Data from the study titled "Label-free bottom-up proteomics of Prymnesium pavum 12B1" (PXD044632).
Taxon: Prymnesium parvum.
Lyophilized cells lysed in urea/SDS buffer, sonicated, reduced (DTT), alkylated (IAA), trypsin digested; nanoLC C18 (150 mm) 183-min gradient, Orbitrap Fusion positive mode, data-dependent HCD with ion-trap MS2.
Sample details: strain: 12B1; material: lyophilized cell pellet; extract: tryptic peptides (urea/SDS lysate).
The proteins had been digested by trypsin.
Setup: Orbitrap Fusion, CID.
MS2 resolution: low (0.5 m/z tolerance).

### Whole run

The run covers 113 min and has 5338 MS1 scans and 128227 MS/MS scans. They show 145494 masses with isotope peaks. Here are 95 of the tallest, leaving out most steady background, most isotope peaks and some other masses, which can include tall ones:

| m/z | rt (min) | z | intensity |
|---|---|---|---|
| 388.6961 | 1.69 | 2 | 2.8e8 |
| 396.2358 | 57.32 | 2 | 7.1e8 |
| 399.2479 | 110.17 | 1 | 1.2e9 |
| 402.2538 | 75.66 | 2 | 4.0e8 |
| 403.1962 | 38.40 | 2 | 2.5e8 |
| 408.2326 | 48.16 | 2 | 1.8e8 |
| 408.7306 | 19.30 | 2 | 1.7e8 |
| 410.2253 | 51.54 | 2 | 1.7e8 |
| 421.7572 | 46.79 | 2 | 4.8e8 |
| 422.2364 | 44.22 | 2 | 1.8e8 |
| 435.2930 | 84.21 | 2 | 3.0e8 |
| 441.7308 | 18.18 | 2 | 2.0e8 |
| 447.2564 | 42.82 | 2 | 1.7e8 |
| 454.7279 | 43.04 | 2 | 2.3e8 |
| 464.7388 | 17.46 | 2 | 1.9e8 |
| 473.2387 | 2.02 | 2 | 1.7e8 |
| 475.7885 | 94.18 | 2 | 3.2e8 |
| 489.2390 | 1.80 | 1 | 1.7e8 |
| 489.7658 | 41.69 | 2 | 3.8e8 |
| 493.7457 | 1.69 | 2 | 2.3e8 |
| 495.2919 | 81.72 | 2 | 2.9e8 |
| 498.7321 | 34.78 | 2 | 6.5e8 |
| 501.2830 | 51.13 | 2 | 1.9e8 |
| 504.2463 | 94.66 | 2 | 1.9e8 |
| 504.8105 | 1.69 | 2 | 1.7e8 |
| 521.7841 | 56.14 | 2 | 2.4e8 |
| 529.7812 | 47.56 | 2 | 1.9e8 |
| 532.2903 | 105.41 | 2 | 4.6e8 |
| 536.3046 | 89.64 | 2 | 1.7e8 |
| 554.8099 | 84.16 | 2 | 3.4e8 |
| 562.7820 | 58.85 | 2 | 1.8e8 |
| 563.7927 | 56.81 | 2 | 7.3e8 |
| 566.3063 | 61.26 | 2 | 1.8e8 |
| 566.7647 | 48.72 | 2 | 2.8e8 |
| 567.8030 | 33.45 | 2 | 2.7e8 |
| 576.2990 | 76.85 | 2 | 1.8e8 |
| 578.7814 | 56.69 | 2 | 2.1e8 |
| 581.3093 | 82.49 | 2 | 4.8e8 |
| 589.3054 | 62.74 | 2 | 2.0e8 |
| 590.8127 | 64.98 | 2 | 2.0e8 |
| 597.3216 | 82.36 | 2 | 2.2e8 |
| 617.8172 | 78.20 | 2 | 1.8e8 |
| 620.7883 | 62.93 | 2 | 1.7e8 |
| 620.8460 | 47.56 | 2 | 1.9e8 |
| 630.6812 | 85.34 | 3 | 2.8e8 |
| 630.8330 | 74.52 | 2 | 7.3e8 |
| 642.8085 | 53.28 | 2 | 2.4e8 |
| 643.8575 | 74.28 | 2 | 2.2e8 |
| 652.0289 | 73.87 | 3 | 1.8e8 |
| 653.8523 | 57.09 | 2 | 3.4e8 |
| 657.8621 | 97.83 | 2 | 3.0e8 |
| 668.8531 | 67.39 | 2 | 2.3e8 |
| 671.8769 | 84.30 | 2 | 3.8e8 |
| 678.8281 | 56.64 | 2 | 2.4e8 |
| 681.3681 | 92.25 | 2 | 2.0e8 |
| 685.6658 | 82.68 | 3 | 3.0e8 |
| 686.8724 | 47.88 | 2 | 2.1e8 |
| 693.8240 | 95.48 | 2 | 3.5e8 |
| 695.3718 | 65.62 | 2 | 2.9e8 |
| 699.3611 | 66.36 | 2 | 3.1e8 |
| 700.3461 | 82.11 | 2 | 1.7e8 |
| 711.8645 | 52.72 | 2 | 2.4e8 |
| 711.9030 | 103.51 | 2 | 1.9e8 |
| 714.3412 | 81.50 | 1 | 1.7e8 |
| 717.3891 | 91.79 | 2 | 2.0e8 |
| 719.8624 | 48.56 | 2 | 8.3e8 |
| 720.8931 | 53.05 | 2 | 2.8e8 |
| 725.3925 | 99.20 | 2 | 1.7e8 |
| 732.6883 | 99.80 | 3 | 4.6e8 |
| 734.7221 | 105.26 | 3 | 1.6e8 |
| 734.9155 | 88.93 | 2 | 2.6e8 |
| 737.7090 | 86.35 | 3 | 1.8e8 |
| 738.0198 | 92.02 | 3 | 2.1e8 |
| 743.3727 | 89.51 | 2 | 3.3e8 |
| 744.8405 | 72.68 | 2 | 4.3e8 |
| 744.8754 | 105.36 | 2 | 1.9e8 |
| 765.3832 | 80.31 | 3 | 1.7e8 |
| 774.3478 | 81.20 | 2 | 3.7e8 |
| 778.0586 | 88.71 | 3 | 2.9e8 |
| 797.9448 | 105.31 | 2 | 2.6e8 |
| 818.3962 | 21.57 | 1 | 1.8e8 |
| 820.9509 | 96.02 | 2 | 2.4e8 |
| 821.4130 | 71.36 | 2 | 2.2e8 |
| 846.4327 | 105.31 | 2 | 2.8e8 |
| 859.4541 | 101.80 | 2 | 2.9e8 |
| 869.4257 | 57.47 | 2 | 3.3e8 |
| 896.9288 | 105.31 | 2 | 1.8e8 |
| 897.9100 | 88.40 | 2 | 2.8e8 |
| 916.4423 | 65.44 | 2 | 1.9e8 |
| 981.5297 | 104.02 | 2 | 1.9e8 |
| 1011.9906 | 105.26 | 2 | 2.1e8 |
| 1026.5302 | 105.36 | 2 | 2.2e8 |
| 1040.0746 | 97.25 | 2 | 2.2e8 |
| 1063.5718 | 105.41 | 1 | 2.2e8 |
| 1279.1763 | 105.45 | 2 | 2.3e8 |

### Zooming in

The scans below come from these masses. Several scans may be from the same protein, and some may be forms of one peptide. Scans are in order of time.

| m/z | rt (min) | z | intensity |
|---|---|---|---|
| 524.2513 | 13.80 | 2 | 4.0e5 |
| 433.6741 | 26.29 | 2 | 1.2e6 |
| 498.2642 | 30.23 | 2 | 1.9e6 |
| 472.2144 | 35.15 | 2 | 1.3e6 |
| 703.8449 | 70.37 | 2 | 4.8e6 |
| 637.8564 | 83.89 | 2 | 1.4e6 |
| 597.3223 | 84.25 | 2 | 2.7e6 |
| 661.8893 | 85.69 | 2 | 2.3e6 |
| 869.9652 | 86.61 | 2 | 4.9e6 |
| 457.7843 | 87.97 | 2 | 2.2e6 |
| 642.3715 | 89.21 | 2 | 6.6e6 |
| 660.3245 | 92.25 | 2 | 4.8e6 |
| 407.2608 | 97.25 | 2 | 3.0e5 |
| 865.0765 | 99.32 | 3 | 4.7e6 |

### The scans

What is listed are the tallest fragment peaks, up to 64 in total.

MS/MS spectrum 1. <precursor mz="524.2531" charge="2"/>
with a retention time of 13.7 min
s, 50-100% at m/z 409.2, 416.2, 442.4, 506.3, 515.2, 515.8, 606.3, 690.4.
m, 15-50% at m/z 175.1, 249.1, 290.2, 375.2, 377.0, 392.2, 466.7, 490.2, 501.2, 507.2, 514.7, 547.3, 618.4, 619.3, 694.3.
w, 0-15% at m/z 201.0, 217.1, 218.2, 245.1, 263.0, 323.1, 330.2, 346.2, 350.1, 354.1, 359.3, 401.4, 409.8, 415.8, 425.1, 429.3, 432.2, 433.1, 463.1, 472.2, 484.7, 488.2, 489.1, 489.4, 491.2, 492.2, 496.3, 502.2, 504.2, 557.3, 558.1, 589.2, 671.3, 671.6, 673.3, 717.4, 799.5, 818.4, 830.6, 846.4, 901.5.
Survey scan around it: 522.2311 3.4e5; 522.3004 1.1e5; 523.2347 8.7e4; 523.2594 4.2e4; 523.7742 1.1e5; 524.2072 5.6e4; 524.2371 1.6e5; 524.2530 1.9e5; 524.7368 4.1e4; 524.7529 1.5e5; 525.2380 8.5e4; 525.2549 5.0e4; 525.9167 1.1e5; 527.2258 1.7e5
Candidates:
1) DNKAEDLSR - 99%
Fragment ions: 515.2 (parent-H2O²⁺), 690.4 (y6), 466.7 (y8²⁺), 619.3 (y5), 175.1 (y1), 375.2 (y3), 490.2 (y4), 429.3 (b4), 330.2 (a3), 409.8 (y7²⁺), 472.2 (y4-H2O), 673.3 (b6 or y6-NH3), 245.1 (y2-NH3), 818.4 (y7)

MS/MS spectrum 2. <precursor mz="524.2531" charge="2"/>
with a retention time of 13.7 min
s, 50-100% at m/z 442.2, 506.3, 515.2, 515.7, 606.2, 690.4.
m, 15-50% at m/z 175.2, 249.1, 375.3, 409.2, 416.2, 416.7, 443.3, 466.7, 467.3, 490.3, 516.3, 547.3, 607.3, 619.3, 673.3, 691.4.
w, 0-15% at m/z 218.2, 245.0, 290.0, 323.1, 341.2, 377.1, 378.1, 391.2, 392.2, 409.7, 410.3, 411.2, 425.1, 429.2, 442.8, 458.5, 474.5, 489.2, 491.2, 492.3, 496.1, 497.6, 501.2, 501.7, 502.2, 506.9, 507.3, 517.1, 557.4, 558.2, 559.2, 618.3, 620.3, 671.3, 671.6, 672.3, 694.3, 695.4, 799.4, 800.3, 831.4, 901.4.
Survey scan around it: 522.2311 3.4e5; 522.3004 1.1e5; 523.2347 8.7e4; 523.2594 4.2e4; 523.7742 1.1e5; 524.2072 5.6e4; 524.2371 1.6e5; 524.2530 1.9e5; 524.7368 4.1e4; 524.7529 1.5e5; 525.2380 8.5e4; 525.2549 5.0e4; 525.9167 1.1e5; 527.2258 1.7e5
Same precursor as scan 1 and at about the same time. Recurring here: that scan's b4, y1, y3, y4, y5, y6, y7²⁺ and y8²⁺.
Candidates:
1) DNKAEDLSR - 99%
Fragment ions: 515.2 (parent-H2O²⁺), 690.4 (y6), 466.7 (y8²⁺), 619.3 (y5), 175.2 (y1), 490.3 (y4), 375.3 (y3), 691.4 (y6+i), 673.3 (b6), 409.7 (y7²⁺), 620.3 (y5+i), 558.2 (b5), 411.2 (b4-H2O), 341.2 (b3-NH3), 672.3 (y6-H2O), 429.2 (b4)

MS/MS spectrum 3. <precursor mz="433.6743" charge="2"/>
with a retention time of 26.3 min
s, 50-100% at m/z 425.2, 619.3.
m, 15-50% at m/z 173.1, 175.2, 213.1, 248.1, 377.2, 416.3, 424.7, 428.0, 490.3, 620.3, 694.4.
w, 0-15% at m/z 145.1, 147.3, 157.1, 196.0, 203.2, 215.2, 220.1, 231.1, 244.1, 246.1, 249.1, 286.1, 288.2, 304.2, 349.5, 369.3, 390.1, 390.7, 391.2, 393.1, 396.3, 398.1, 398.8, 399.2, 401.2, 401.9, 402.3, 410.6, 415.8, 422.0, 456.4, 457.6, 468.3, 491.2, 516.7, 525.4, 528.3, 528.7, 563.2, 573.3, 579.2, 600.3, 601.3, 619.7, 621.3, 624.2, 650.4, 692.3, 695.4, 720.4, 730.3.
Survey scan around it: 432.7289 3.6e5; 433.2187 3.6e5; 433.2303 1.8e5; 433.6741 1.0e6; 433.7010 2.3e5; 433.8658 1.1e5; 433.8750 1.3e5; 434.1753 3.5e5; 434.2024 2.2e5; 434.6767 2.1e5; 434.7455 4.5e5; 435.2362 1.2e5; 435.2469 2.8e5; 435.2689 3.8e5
Candidates:
1) SSSDDAER - 35%
Fragment ions: 424.7 (parent-H2O²⁺), 490.3 (y4), 377.2 (b4), 175.2 (y1 or b2), 491.2 (y4+i), 390.1 (y7²⁺), 304.2 (y2), 286.1 (y2-H2O), 244.1 (b3-H2O), 563.2 (b6)

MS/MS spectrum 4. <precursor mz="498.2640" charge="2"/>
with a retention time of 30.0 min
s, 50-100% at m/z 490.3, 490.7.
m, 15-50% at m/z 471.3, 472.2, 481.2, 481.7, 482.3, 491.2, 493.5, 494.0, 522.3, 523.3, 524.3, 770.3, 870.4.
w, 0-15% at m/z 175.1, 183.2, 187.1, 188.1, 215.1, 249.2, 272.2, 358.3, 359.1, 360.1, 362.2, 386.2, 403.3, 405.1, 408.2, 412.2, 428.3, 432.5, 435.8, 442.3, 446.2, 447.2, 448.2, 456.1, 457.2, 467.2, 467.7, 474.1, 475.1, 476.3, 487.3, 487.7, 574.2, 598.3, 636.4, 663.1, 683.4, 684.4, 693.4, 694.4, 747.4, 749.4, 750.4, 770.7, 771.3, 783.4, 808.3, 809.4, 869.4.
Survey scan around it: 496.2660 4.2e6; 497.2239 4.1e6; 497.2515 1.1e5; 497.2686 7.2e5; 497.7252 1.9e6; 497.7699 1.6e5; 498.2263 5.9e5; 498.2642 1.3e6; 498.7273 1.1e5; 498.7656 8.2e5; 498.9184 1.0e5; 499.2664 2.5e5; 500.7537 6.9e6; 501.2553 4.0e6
Candidates: not identified

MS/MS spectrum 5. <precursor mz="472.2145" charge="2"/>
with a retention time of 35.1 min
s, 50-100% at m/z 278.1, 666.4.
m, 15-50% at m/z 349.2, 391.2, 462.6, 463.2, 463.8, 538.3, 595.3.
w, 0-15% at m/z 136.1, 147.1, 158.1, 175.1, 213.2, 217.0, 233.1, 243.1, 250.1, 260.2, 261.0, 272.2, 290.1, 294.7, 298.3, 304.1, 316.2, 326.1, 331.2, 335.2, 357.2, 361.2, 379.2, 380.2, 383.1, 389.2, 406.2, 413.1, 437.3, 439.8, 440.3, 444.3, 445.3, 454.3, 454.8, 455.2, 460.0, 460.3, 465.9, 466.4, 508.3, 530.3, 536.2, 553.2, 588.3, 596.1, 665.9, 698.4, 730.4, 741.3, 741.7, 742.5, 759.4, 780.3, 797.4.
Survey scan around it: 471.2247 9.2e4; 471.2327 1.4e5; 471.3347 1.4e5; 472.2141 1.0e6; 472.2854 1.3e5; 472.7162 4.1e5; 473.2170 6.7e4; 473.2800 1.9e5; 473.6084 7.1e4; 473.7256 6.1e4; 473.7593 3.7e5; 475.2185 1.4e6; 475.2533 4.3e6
Candidates:
1) YNAGFTDR - 99%
Fragment ions: 666.4 (y6), 278.1 (b2), 595.3 (y5), 463.2 (parent-H2O²⁺), 391.2 (y3), 349.2 (b3), 538.3 (y4), 261.0 (b2-NH3), 389.2 (b4-NH3), 406.2 (b4), 175.1 (y1), 536.2 (b5-NH3), 553.2 (b5), 250.1 (a2), 780.3 (y7), 741.3 (a7), 596.1 (y5+i), 290.1 (y2), 158.1 (y1-NH3), 260.2 (b2-H2O), 331.2 (b3-H2O), 272.2 (y2-H2O)

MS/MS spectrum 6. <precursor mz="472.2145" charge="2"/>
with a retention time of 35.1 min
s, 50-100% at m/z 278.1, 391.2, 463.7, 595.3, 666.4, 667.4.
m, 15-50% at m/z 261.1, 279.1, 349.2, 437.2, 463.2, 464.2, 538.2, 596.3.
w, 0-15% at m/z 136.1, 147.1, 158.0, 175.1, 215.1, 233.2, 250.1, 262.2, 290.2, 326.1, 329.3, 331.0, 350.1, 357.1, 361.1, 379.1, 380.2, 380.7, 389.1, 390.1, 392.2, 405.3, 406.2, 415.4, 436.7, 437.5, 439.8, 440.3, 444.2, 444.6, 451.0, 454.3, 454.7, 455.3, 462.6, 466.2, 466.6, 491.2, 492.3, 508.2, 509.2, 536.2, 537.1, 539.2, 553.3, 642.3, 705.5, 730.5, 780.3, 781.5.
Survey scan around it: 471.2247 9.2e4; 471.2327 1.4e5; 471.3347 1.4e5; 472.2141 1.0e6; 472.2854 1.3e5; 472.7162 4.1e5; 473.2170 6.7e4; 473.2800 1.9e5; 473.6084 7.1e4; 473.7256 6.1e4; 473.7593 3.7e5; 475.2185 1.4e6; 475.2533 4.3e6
Same precursor as scan 5 and at about the same time. Recurring here: scan 5's b5, y1, y2, y3, y4, y5, y6 and y7.
Candidates:
1) YNAGFTDR - 99%
Fragment ions: 278.1 (b2), 666.4 (y6), 595.3 (y5), 391.2 (y3), 463.2 (parent-H2O²⁺), 349.2 (b3), 538.2 (y4), 596.3 (y5+i), 261.1 (b2-NH3), 389.1 (b4-NH3), 175.1 (y1), 392.2 (y3+i), 536.2 (b5-NH3), 539.2 (y4+i), 780.3 (y7), 350.1 (b3+i), 553.3 (b5), 406.2 (b4), 290.2 (y2), 331.0 (b3-H2O), 250.1 (a2), 781.5 (y7+i)

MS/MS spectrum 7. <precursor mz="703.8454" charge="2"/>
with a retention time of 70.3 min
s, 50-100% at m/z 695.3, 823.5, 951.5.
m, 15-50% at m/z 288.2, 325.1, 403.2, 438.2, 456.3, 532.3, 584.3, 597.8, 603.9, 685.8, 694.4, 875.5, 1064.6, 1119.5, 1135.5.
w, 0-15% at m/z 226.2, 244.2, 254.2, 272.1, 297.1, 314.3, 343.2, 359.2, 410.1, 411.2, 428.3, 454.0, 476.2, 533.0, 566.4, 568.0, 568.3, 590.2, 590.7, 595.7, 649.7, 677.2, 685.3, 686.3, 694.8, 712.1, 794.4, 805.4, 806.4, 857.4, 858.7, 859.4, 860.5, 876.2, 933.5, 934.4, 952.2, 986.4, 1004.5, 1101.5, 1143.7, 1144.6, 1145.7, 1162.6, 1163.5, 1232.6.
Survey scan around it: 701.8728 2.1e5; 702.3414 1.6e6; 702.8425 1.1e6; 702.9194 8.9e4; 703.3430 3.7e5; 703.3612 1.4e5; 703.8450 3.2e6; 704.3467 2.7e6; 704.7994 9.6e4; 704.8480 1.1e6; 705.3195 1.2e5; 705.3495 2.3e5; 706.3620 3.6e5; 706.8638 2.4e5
Candidates:
1) EAAALQQYEDIR - 99%
Fragment ions: 951.5 (y7), 823.5 (y6), 1064.6 (y8), 325.1 (b4-H2O), 532.3 (y4), 438.2 (b5-H2O), 288.2 (y2), 1119.5 (b10), 875.5 (b8), 694.4 (b7-H2O), 603.9 (y10²⁺), 403.2 (y3), 1135.5 (y9), 584.3 (b6), 456.3 (b5), 694.8 (parent-H2O²⁺), 934.4 (y7-NH3), 1004.5 (b9), 857.4 (b8-H2O), 244.2 (a3), 1232.6 (b11), 343.2 (b4), 566.4 (b6-H2O), 272.1 (b3), 254.2 (b3-H2O), 568.3 (y9²⁺), 806.4 (y6-NH3), 986.4 (b9-H2O), 533.0 (y8²⁺), 805.4 (y6-H2O), 1101.5 (b10-H2O), 476.2 (y7²⁺), 428.3 (a5), 933.5 (y7-H2O), 677.2 (y5-H2O)

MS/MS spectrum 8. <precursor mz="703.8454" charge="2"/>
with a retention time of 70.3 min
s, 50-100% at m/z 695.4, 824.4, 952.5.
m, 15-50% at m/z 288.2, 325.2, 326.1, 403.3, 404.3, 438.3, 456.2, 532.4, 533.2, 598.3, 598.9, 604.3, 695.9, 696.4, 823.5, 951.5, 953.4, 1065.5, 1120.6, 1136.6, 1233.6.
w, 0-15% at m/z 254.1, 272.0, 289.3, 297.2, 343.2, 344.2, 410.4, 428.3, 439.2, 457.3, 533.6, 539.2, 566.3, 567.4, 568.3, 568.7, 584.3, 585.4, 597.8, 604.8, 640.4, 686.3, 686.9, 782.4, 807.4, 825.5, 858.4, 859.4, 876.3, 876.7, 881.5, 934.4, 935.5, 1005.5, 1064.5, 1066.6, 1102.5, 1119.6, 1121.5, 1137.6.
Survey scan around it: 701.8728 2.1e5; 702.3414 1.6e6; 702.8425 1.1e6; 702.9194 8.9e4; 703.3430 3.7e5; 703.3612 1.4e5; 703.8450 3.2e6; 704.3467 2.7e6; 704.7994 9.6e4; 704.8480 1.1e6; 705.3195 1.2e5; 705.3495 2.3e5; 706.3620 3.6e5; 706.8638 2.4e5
Same precursor as scan 7 and at about the same time. Shared peaks include scan 7's b6, b10, y2, y3, y4, y6, y7 and y8.
Candidates:
1) EAAALQQYEDIR - 99%
Fragment ions: 951.5 (y7), 325.2 (b4-H2O), 532.4 (y4), 288.2 (y2), 823.5 (y6), 438.3 (b5-H2O), 403.3 (y3), 456.2 (b5), 533.2 (y4+i), 584.3 (b6), 343.2 (b4), 858.4 (b8-NH3), 439.2 (b5-H2O+i), 254.1 (b3-H2O), 1064.5 (y8), 428.3 (a5), 567.4 (b6-NH3), 934.4 (y7-NH3), 1102.5 (b10-NH3), 1119.6 (b10), 859.4 (b8-NH3+i), 566.3 (b6-H2O)

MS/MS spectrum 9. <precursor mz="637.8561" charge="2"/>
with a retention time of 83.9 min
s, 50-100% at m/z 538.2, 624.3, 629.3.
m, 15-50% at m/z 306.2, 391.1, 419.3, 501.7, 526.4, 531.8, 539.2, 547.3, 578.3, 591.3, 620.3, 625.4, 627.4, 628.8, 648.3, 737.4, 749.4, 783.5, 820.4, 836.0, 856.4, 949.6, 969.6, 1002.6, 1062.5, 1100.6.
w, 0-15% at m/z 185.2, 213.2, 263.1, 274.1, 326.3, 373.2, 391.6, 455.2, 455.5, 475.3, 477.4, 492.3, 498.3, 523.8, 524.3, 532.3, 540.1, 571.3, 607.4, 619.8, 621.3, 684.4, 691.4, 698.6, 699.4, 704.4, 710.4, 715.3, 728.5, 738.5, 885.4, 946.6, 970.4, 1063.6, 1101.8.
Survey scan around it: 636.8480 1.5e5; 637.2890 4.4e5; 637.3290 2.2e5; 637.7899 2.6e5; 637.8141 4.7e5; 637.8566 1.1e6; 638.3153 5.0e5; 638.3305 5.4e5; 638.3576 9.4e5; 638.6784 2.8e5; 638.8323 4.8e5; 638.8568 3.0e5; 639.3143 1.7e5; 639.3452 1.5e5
Candidates:
1) LVLEATTQLMR - 99%
Fragment ions: 629.3 (parent-H2O²⁺), 820.4 (y7), 1062.5 (y9), 531.8 (y9²⁺), 749.4 (y6), 547.3 (y4), 969.6 (b9), 648.3 (y5), 949.6 (y8), 419.3 (y3), 306.2 (y2), 1100.6 (b10), 526.4 (b5), 856.4 (b8), 627.4 (b6), 455.2 (b4), 1063.6 (y9+i), 326.3 (b3), 970.4 (b9+i), 213.2 (b2), 710.4 (b7-H2O), 728.5 (b7), 475.3 (y8²⁺), 498.3 (a5), 185.2 (a2), 1101.8 (b10+i)

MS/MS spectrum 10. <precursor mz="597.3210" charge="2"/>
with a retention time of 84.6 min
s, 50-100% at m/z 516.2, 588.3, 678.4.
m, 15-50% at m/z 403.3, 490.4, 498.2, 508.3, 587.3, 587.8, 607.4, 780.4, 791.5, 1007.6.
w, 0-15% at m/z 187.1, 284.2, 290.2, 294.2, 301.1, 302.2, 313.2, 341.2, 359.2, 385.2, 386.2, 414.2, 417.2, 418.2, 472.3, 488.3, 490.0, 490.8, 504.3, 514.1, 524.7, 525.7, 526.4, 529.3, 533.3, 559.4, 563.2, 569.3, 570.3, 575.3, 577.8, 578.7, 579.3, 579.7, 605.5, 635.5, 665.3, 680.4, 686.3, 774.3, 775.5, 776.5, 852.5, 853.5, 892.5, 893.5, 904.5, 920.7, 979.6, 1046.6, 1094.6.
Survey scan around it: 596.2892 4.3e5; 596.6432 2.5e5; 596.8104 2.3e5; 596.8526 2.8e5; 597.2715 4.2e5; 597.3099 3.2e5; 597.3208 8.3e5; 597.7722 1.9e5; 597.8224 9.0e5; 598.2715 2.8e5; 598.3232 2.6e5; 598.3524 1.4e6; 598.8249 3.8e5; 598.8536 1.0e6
Candidates:
1) VSDTIAVDVFK - 99%
Fragment ions: 588.3 (parent-H2O²⁺), 678.4 (y6), 516.2 (b5), 490.4 (y4-H2O), 1007.6 (y9), 607.4 (y5), 508.3 (y4), 498.2 (b5-H2O), 791.5 (y7), 587.3 (b6), 403.3 (b4), 686.3 (b7), 488.3 (a5), 892.5 (y8), 187.1 (b2), 504.3 (y9²⁺), 385.2 (b4-H2O), 569.3 (b6-H2O), 893.5 (y8+i), 294.2 (y2), 1094.6 (y10), 302.2 (b3), 284.2 (b3-H2O)

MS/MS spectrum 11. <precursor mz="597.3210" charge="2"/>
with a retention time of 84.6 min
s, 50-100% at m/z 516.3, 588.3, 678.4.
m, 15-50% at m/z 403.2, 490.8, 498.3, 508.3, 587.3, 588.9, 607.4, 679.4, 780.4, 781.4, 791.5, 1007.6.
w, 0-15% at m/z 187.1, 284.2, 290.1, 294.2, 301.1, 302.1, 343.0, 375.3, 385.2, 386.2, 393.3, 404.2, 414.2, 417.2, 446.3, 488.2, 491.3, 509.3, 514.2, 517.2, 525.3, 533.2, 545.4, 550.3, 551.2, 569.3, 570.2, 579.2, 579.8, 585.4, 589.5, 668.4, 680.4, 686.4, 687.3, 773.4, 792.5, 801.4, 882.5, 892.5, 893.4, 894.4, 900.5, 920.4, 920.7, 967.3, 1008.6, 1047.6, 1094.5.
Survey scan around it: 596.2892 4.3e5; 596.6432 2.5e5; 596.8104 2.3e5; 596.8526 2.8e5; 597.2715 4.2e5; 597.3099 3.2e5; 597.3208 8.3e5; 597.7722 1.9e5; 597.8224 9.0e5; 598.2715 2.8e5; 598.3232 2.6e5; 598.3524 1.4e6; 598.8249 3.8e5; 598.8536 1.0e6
Same precursor as scan 10 and at about the same time. The peaks in common include scan 10's y2, y4, y5, y6, y7, y8, y9 and y10.
Candidates:
1) VSDTIAVDVFK - 99%
Fragment ions: 678.4 (y6), 588.3 (parent-H2O²⁺), 516.3 (b5), 679.4 (y6+i), 508.3 (y4), 498.3 (b5-H2O), 1007.6 (y9), 403.2 (b4), 791.5 (y7), 607.4 (y5), 587.3 (b6), 686.4 (b7), 517.2 (b5+i), 792.5 (y7+i), 294.2 (y2), 892.5 (y8), 386.2 (b4-NH3), 1008.6 (y9+i), 801.4 (b8), 393.3 (y3), 302.1 (b3), 187.1 (b2), 1094.5 (y10), 668.4 (b7-H2O), 404.2 (b4+i), 900.5 (b9), 385.2 (b4-H2O), 509.3 (y4+i), 882.5 (b9-H2O), 1047.6 (b10), 491.3 (y4-NH3), 893.4 (y8+i), 687.3 (b7+i), 284.2 (b3-H2O), 569.3 (b6-H2O)

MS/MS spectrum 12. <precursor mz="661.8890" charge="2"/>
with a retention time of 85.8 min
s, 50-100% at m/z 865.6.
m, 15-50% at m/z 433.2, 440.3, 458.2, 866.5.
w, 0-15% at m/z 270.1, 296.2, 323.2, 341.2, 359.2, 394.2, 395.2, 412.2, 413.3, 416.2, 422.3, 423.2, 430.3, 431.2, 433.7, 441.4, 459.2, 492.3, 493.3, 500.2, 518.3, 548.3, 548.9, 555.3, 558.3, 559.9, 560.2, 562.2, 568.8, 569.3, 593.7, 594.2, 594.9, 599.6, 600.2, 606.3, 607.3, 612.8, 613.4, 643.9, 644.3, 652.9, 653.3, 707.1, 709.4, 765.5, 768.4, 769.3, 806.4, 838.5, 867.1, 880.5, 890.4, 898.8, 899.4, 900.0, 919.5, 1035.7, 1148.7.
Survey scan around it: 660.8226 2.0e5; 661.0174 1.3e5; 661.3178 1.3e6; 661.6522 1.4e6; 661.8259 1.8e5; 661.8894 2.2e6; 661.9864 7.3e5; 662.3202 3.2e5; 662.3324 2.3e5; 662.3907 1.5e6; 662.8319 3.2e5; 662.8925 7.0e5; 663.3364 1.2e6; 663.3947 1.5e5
Candidates:
1) VSTGLPPIGNIVR - 99%
Fragment ions: 865.6 (y8), 866.5 (y8+i), 458.2 (b5), 433.2 (y8²⁺), 440.3 (b5-H2O), 430.3 (a5), 459.2 (b5+i), 652.9 (parent-H2O²⁺), 558.3 (y5), 765.5 (b8), 555.3 (b6), 1035.7 (y10), 441.4 (b5-H2O+i), 270.1 (b3-H2O)

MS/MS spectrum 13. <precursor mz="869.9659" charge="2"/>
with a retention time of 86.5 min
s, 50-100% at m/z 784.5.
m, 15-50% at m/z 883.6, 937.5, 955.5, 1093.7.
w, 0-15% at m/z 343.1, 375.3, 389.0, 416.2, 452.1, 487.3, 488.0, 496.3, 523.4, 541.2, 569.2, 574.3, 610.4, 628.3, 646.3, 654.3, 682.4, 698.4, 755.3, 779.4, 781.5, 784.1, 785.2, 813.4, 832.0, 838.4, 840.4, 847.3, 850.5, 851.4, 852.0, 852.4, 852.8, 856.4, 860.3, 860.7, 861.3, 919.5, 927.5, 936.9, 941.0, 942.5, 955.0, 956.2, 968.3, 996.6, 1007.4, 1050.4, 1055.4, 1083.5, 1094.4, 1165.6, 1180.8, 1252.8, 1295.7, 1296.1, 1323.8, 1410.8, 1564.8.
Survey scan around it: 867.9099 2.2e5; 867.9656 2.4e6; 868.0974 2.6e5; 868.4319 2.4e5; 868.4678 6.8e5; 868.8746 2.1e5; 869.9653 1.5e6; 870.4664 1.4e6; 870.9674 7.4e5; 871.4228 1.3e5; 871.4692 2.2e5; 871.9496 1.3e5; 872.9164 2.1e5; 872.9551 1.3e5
Candidates:
1) GTVADDSPIVPISAQLR - 99%
Fragment ions: 784.5 (y7), 1093.7 (y10), 955.5 (b10), 937.5 (b10-H2O), 883.6 (y8), 1180.8 (y11), 646.3 (b7), 574.3 (y5), 1165.6 (b12), 628.3 (b7-H2O), 856.4 (b9), 838.4 (b9-H2O), 541.2 (b6-H2O), 487.3 (y4), 1410.8 (y13), 996.6 (y9), 1323.8 (b14), 1564.8 (b16)

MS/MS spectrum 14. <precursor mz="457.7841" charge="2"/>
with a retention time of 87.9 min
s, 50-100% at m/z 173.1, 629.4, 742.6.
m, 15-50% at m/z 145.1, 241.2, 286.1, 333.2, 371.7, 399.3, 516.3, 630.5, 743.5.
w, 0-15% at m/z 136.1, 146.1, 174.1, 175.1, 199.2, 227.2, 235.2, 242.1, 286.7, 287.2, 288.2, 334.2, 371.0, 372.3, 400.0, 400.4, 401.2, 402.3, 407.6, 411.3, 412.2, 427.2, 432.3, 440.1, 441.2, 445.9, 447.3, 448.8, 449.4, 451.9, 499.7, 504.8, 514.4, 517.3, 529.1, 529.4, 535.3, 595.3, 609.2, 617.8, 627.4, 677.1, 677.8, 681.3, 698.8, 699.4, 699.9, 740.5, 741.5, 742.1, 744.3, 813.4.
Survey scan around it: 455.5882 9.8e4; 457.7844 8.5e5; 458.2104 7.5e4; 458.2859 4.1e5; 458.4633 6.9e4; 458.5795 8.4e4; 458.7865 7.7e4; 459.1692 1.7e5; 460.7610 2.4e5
Candidates:
1) TAIIDLIR - 99%
Fragment ions: 629.4 (y5), 742.6 (y6), 173.1 (b2), 286.1 (b3), 743.5 (y6+i), 516.3 (y4), 371.7 (y6²⁺), 630.5 (y5+i), 145.1 (a2), 399.3 (b4), 517.3 (y4+i), 175.1 (y1), 288.2 (y2), 401.2 (y3), 448.8 (parent-H2O²⁺), 627.4 (b6), 514.4 (b5), 740.5 (b7), 402.3 (y3+i)

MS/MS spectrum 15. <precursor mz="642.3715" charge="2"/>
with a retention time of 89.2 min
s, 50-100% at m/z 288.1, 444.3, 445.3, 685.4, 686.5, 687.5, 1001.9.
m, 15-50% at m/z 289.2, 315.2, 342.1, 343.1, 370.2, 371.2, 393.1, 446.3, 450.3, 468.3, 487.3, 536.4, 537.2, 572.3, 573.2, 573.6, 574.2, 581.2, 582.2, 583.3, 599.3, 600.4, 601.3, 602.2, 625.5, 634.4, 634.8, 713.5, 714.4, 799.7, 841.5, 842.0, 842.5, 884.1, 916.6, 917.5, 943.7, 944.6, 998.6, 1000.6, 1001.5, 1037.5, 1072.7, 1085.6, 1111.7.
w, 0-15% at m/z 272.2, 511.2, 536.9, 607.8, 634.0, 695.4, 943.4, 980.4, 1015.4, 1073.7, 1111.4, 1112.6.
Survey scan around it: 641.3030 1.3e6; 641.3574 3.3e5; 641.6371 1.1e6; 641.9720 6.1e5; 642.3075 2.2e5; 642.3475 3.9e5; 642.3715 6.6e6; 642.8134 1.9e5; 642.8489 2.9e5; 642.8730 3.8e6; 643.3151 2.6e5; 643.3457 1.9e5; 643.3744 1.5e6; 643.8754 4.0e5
Candidates:
1) GGVAGGSILQGVLR - 90%
Fragment ions: 288.1 (y2), 444.3 (y4), 685.4 (y6), 572.3 (y5), 342.1 (b5), 370.2 (y3-NH3), 599.3 (b8), 581.2 (b8-H2O)

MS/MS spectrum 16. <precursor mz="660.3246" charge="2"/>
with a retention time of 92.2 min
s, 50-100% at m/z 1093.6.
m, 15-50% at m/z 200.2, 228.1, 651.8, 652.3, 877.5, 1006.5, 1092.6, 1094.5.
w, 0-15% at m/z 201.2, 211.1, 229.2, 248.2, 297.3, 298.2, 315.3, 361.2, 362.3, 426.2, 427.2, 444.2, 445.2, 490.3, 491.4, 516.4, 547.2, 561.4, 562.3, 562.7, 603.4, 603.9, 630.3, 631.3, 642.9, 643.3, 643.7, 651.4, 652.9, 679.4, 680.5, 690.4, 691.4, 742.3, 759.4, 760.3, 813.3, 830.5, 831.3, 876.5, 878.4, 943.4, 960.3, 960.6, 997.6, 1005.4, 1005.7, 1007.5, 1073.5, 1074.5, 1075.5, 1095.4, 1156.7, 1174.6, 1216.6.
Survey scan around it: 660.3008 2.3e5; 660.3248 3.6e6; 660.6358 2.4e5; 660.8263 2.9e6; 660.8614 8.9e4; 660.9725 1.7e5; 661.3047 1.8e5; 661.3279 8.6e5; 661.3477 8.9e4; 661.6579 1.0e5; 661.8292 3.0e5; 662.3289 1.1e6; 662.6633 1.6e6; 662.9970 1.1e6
Candidates:
1) NLSEWEAELTK - 99%
Fragment ions: 228.1 (b2), 1092.6 (y9), 200.2 (a2), 652.3 (parent-NH3²⁺), 876.5 (y7), 490.3 (y4), 561.4 (y5), 690.4 (y6), 426.2 (b4-H2O), 361.2 (y3), 444.2 (b4), 211.1 (b2-NH3), 315.3 (b3), 651.4 (parent-H2O²⁺), 248.2 (y2), 759.4 (b6), 830.5 (b7), 630.3 (b5), 1075.5 (y9-NH3), 297.3 (b3-H2O), 813.3 (b7-NH3), 742.3 (b6-NH3), 362.3 (y3+i)

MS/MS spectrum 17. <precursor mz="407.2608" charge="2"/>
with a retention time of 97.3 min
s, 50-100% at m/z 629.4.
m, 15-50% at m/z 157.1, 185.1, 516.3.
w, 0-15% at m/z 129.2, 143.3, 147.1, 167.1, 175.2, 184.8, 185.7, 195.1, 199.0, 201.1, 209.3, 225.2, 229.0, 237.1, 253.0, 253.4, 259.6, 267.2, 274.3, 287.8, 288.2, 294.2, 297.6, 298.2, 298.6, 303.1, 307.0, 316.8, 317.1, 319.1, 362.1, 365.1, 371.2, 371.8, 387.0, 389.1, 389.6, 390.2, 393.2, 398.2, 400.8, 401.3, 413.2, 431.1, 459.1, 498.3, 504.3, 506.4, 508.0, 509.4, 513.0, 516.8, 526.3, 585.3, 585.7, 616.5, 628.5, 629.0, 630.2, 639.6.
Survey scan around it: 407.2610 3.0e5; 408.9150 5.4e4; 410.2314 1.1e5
Against scan 14, the neutral mass is about 101.05 Da lighter. Shared peaks include that scan's y1, y2, y3, y4 and y5. Shifted by that mass: that scan's b3 to 185.1 (b2 here), b4 to 298.2 (b3 here), b5 to 413.2 (b4 here), b6 to 526.3 (b5 here), b7 to 639.6 (b6 here).
Candidates:
1) AIIDLIR - 80%
2) ALLDLLR - 15%
The sequence fits with Ile and with Leu.
Fragment ions (best match): 629.4 (y5), 185.1 (b2), 157.1 (a2 or y1-H2O), 516.3 (y4), 298.2 (b3), 398.2 (parent-H2O²⁺), 401.3 (y3), 288.2 (y2), 526.3 (b5), 639.6 (b6), 413.2 (b4), 175.2 (y1)

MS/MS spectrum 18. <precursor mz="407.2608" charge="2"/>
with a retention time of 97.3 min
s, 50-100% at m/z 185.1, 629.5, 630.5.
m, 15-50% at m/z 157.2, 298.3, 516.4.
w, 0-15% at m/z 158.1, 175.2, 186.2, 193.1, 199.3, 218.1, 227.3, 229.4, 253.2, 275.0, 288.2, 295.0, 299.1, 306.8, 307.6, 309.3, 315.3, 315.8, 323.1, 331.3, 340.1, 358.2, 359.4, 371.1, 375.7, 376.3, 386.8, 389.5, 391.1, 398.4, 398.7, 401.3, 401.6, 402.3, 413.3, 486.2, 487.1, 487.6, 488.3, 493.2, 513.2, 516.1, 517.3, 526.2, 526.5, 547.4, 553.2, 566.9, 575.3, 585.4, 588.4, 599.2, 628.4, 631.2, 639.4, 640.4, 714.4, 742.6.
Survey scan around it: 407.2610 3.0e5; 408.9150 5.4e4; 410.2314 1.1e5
Relative to scan 14, this peptide measures about 101.05 Da lighter. The peaks in common include scan 14's y1, y2, y3, y4 and y5. Shifted by that mass: scan 14's b3 to 185.1 (b2 here), b4 to 298.3 (b3 here), b5 to 413.3 (b4 here), b6 to 526.5 (b5 here), b7 to 639.4 (b6 here).
Candidates:
1) AIIDLIR - 80%
2) ALLDLLR - 15%
The sequence fits with Ile and with Leu.
Fragment ions (best match): 629.5 (y5), 185.1 (b2), 157.2 (a2), 516.4 (y4), 298.3 (b3), 315.3 (y5²⁺), 517.3 (y4+i), 288.2 (y2), 639.4 (b6), 401.3 (y3), 175.2 (y1), 398.4 (parent-H2O²⁺), 526.5 (b5), 640.4 (b6+i), 413.3 (b4)

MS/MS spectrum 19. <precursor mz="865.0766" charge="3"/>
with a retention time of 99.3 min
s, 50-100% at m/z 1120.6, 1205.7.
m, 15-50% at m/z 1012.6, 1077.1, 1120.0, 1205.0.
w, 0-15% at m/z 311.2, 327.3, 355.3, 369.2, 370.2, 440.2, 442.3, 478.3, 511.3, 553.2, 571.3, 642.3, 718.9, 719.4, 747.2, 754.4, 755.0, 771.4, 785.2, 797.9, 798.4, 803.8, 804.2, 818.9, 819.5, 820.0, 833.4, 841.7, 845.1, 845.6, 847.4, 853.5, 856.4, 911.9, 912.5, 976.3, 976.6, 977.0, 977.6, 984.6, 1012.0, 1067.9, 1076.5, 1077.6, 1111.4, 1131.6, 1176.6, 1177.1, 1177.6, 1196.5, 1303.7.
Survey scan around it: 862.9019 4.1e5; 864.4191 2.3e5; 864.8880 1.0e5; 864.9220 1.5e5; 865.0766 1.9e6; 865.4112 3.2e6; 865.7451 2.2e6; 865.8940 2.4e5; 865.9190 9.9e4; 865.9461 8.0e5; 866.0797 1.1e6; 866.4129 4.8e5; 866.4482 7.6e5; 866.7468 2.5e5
Candidates:
1) AIGLSEAEWEAAEEQEKEDFIAK - 99%
Fragment ions: 1120.0 (y19²⁺), 1205.0 (y21²⁺), 1012.0 (y17²⁺), 833.4 (y7-NH3), 1076.5 (y18²⁺), 818.9 (y14²⁺), 327.3 (a4), 911.9 (y15²⁺), 976.6 (y16²⁺), 355.3 (b4), 642.3 (b7), 771.4 (b8), 747.2 (y19³⁺)

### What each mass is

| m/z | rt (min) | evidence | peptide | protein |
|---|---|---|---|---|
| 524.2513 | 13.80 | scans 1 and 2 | DNKAEDLSR | Cullin family profile domain-containing protein (A0AB34JW91) |
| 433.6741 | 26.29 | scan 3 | SSSDDAER (only a guess) | Cullin family profile domain-containing protein (A0AB34JW91), if the peptide is right |
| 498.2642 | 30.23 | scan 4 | unassigned | - |
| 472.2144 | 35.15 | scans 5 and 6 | YNAGFTDR | Cullin family profile domain-containing protein (A0AB34JW91) |
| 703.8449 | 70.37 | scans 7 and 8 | EAAALQQYEDIR | protein-synthesizing GTPase (A0AB34ILW7) |
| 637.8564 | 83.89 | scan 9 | LVLEATTQLMR | Cullin family profile domain-containing protein (A0AB34JW91) |
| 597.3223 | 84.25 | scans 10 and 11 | VSDTIAVDVFK | J domain-containing protein (A0AB34IDJ8) |
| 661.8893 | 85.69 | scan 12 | VSTGLPPIGNIVR | Cullin family profile domain-containing protein (A0AB34JW91) |
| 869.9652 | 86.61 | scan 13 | GTVADDSPIVPISAQLR | protein-synthesizing GTPase (A0AB34ILW7) |
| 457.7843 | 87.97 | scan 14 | TAIIDLIR | Cullin family profile domain-containing protein (A0AB34JW91) |
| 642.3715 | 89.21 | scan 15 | GGVAGGSILQGVLR | protein-synthesizing GTPase (A0AB34ILW7) |
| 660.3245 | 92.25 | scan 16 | NLSEWEAELTK | J domain-containing protein (A0AB34IDJ8) |
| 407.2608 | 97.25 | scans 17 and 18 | AIIDLIR (I or L uncertain) | Cullin family profile domain-containing protein (A0AB34JW91) |
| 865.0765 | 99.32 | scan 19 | AIGLSEAEWEAAEEQEKEDFIAK | J domain-containing protein (A0AB34IDJ8) |

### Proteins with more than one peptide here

- Scans 1, 2, 5, 6, 9, 12, 14, 17 and 18: 6 peptides of Cullin family profile domain-containing protein (AB1Y20_019847, A0AB34JW91). These scans cover residues 150-157, 280-288, 296-308, 639-646 and 698-708 of its 744 residues. Scan 3 may belong here too.
- Scans 7, 8, 13 and 15: 3 peptides of protein-synthesizing GTPase (AB1Y20_012832, A0AB34ILW7). These scans cover residues 187-198, 203-219 and 266-279 of its 459 residues.
- Scans 10, 11, 16 and 19: 3 peptides of J domain-containing protein (AB1Y20_016849, A0AB34IDJ8). These scans cover residues 240-250, 284-306 and 313-323 of its 353 residues.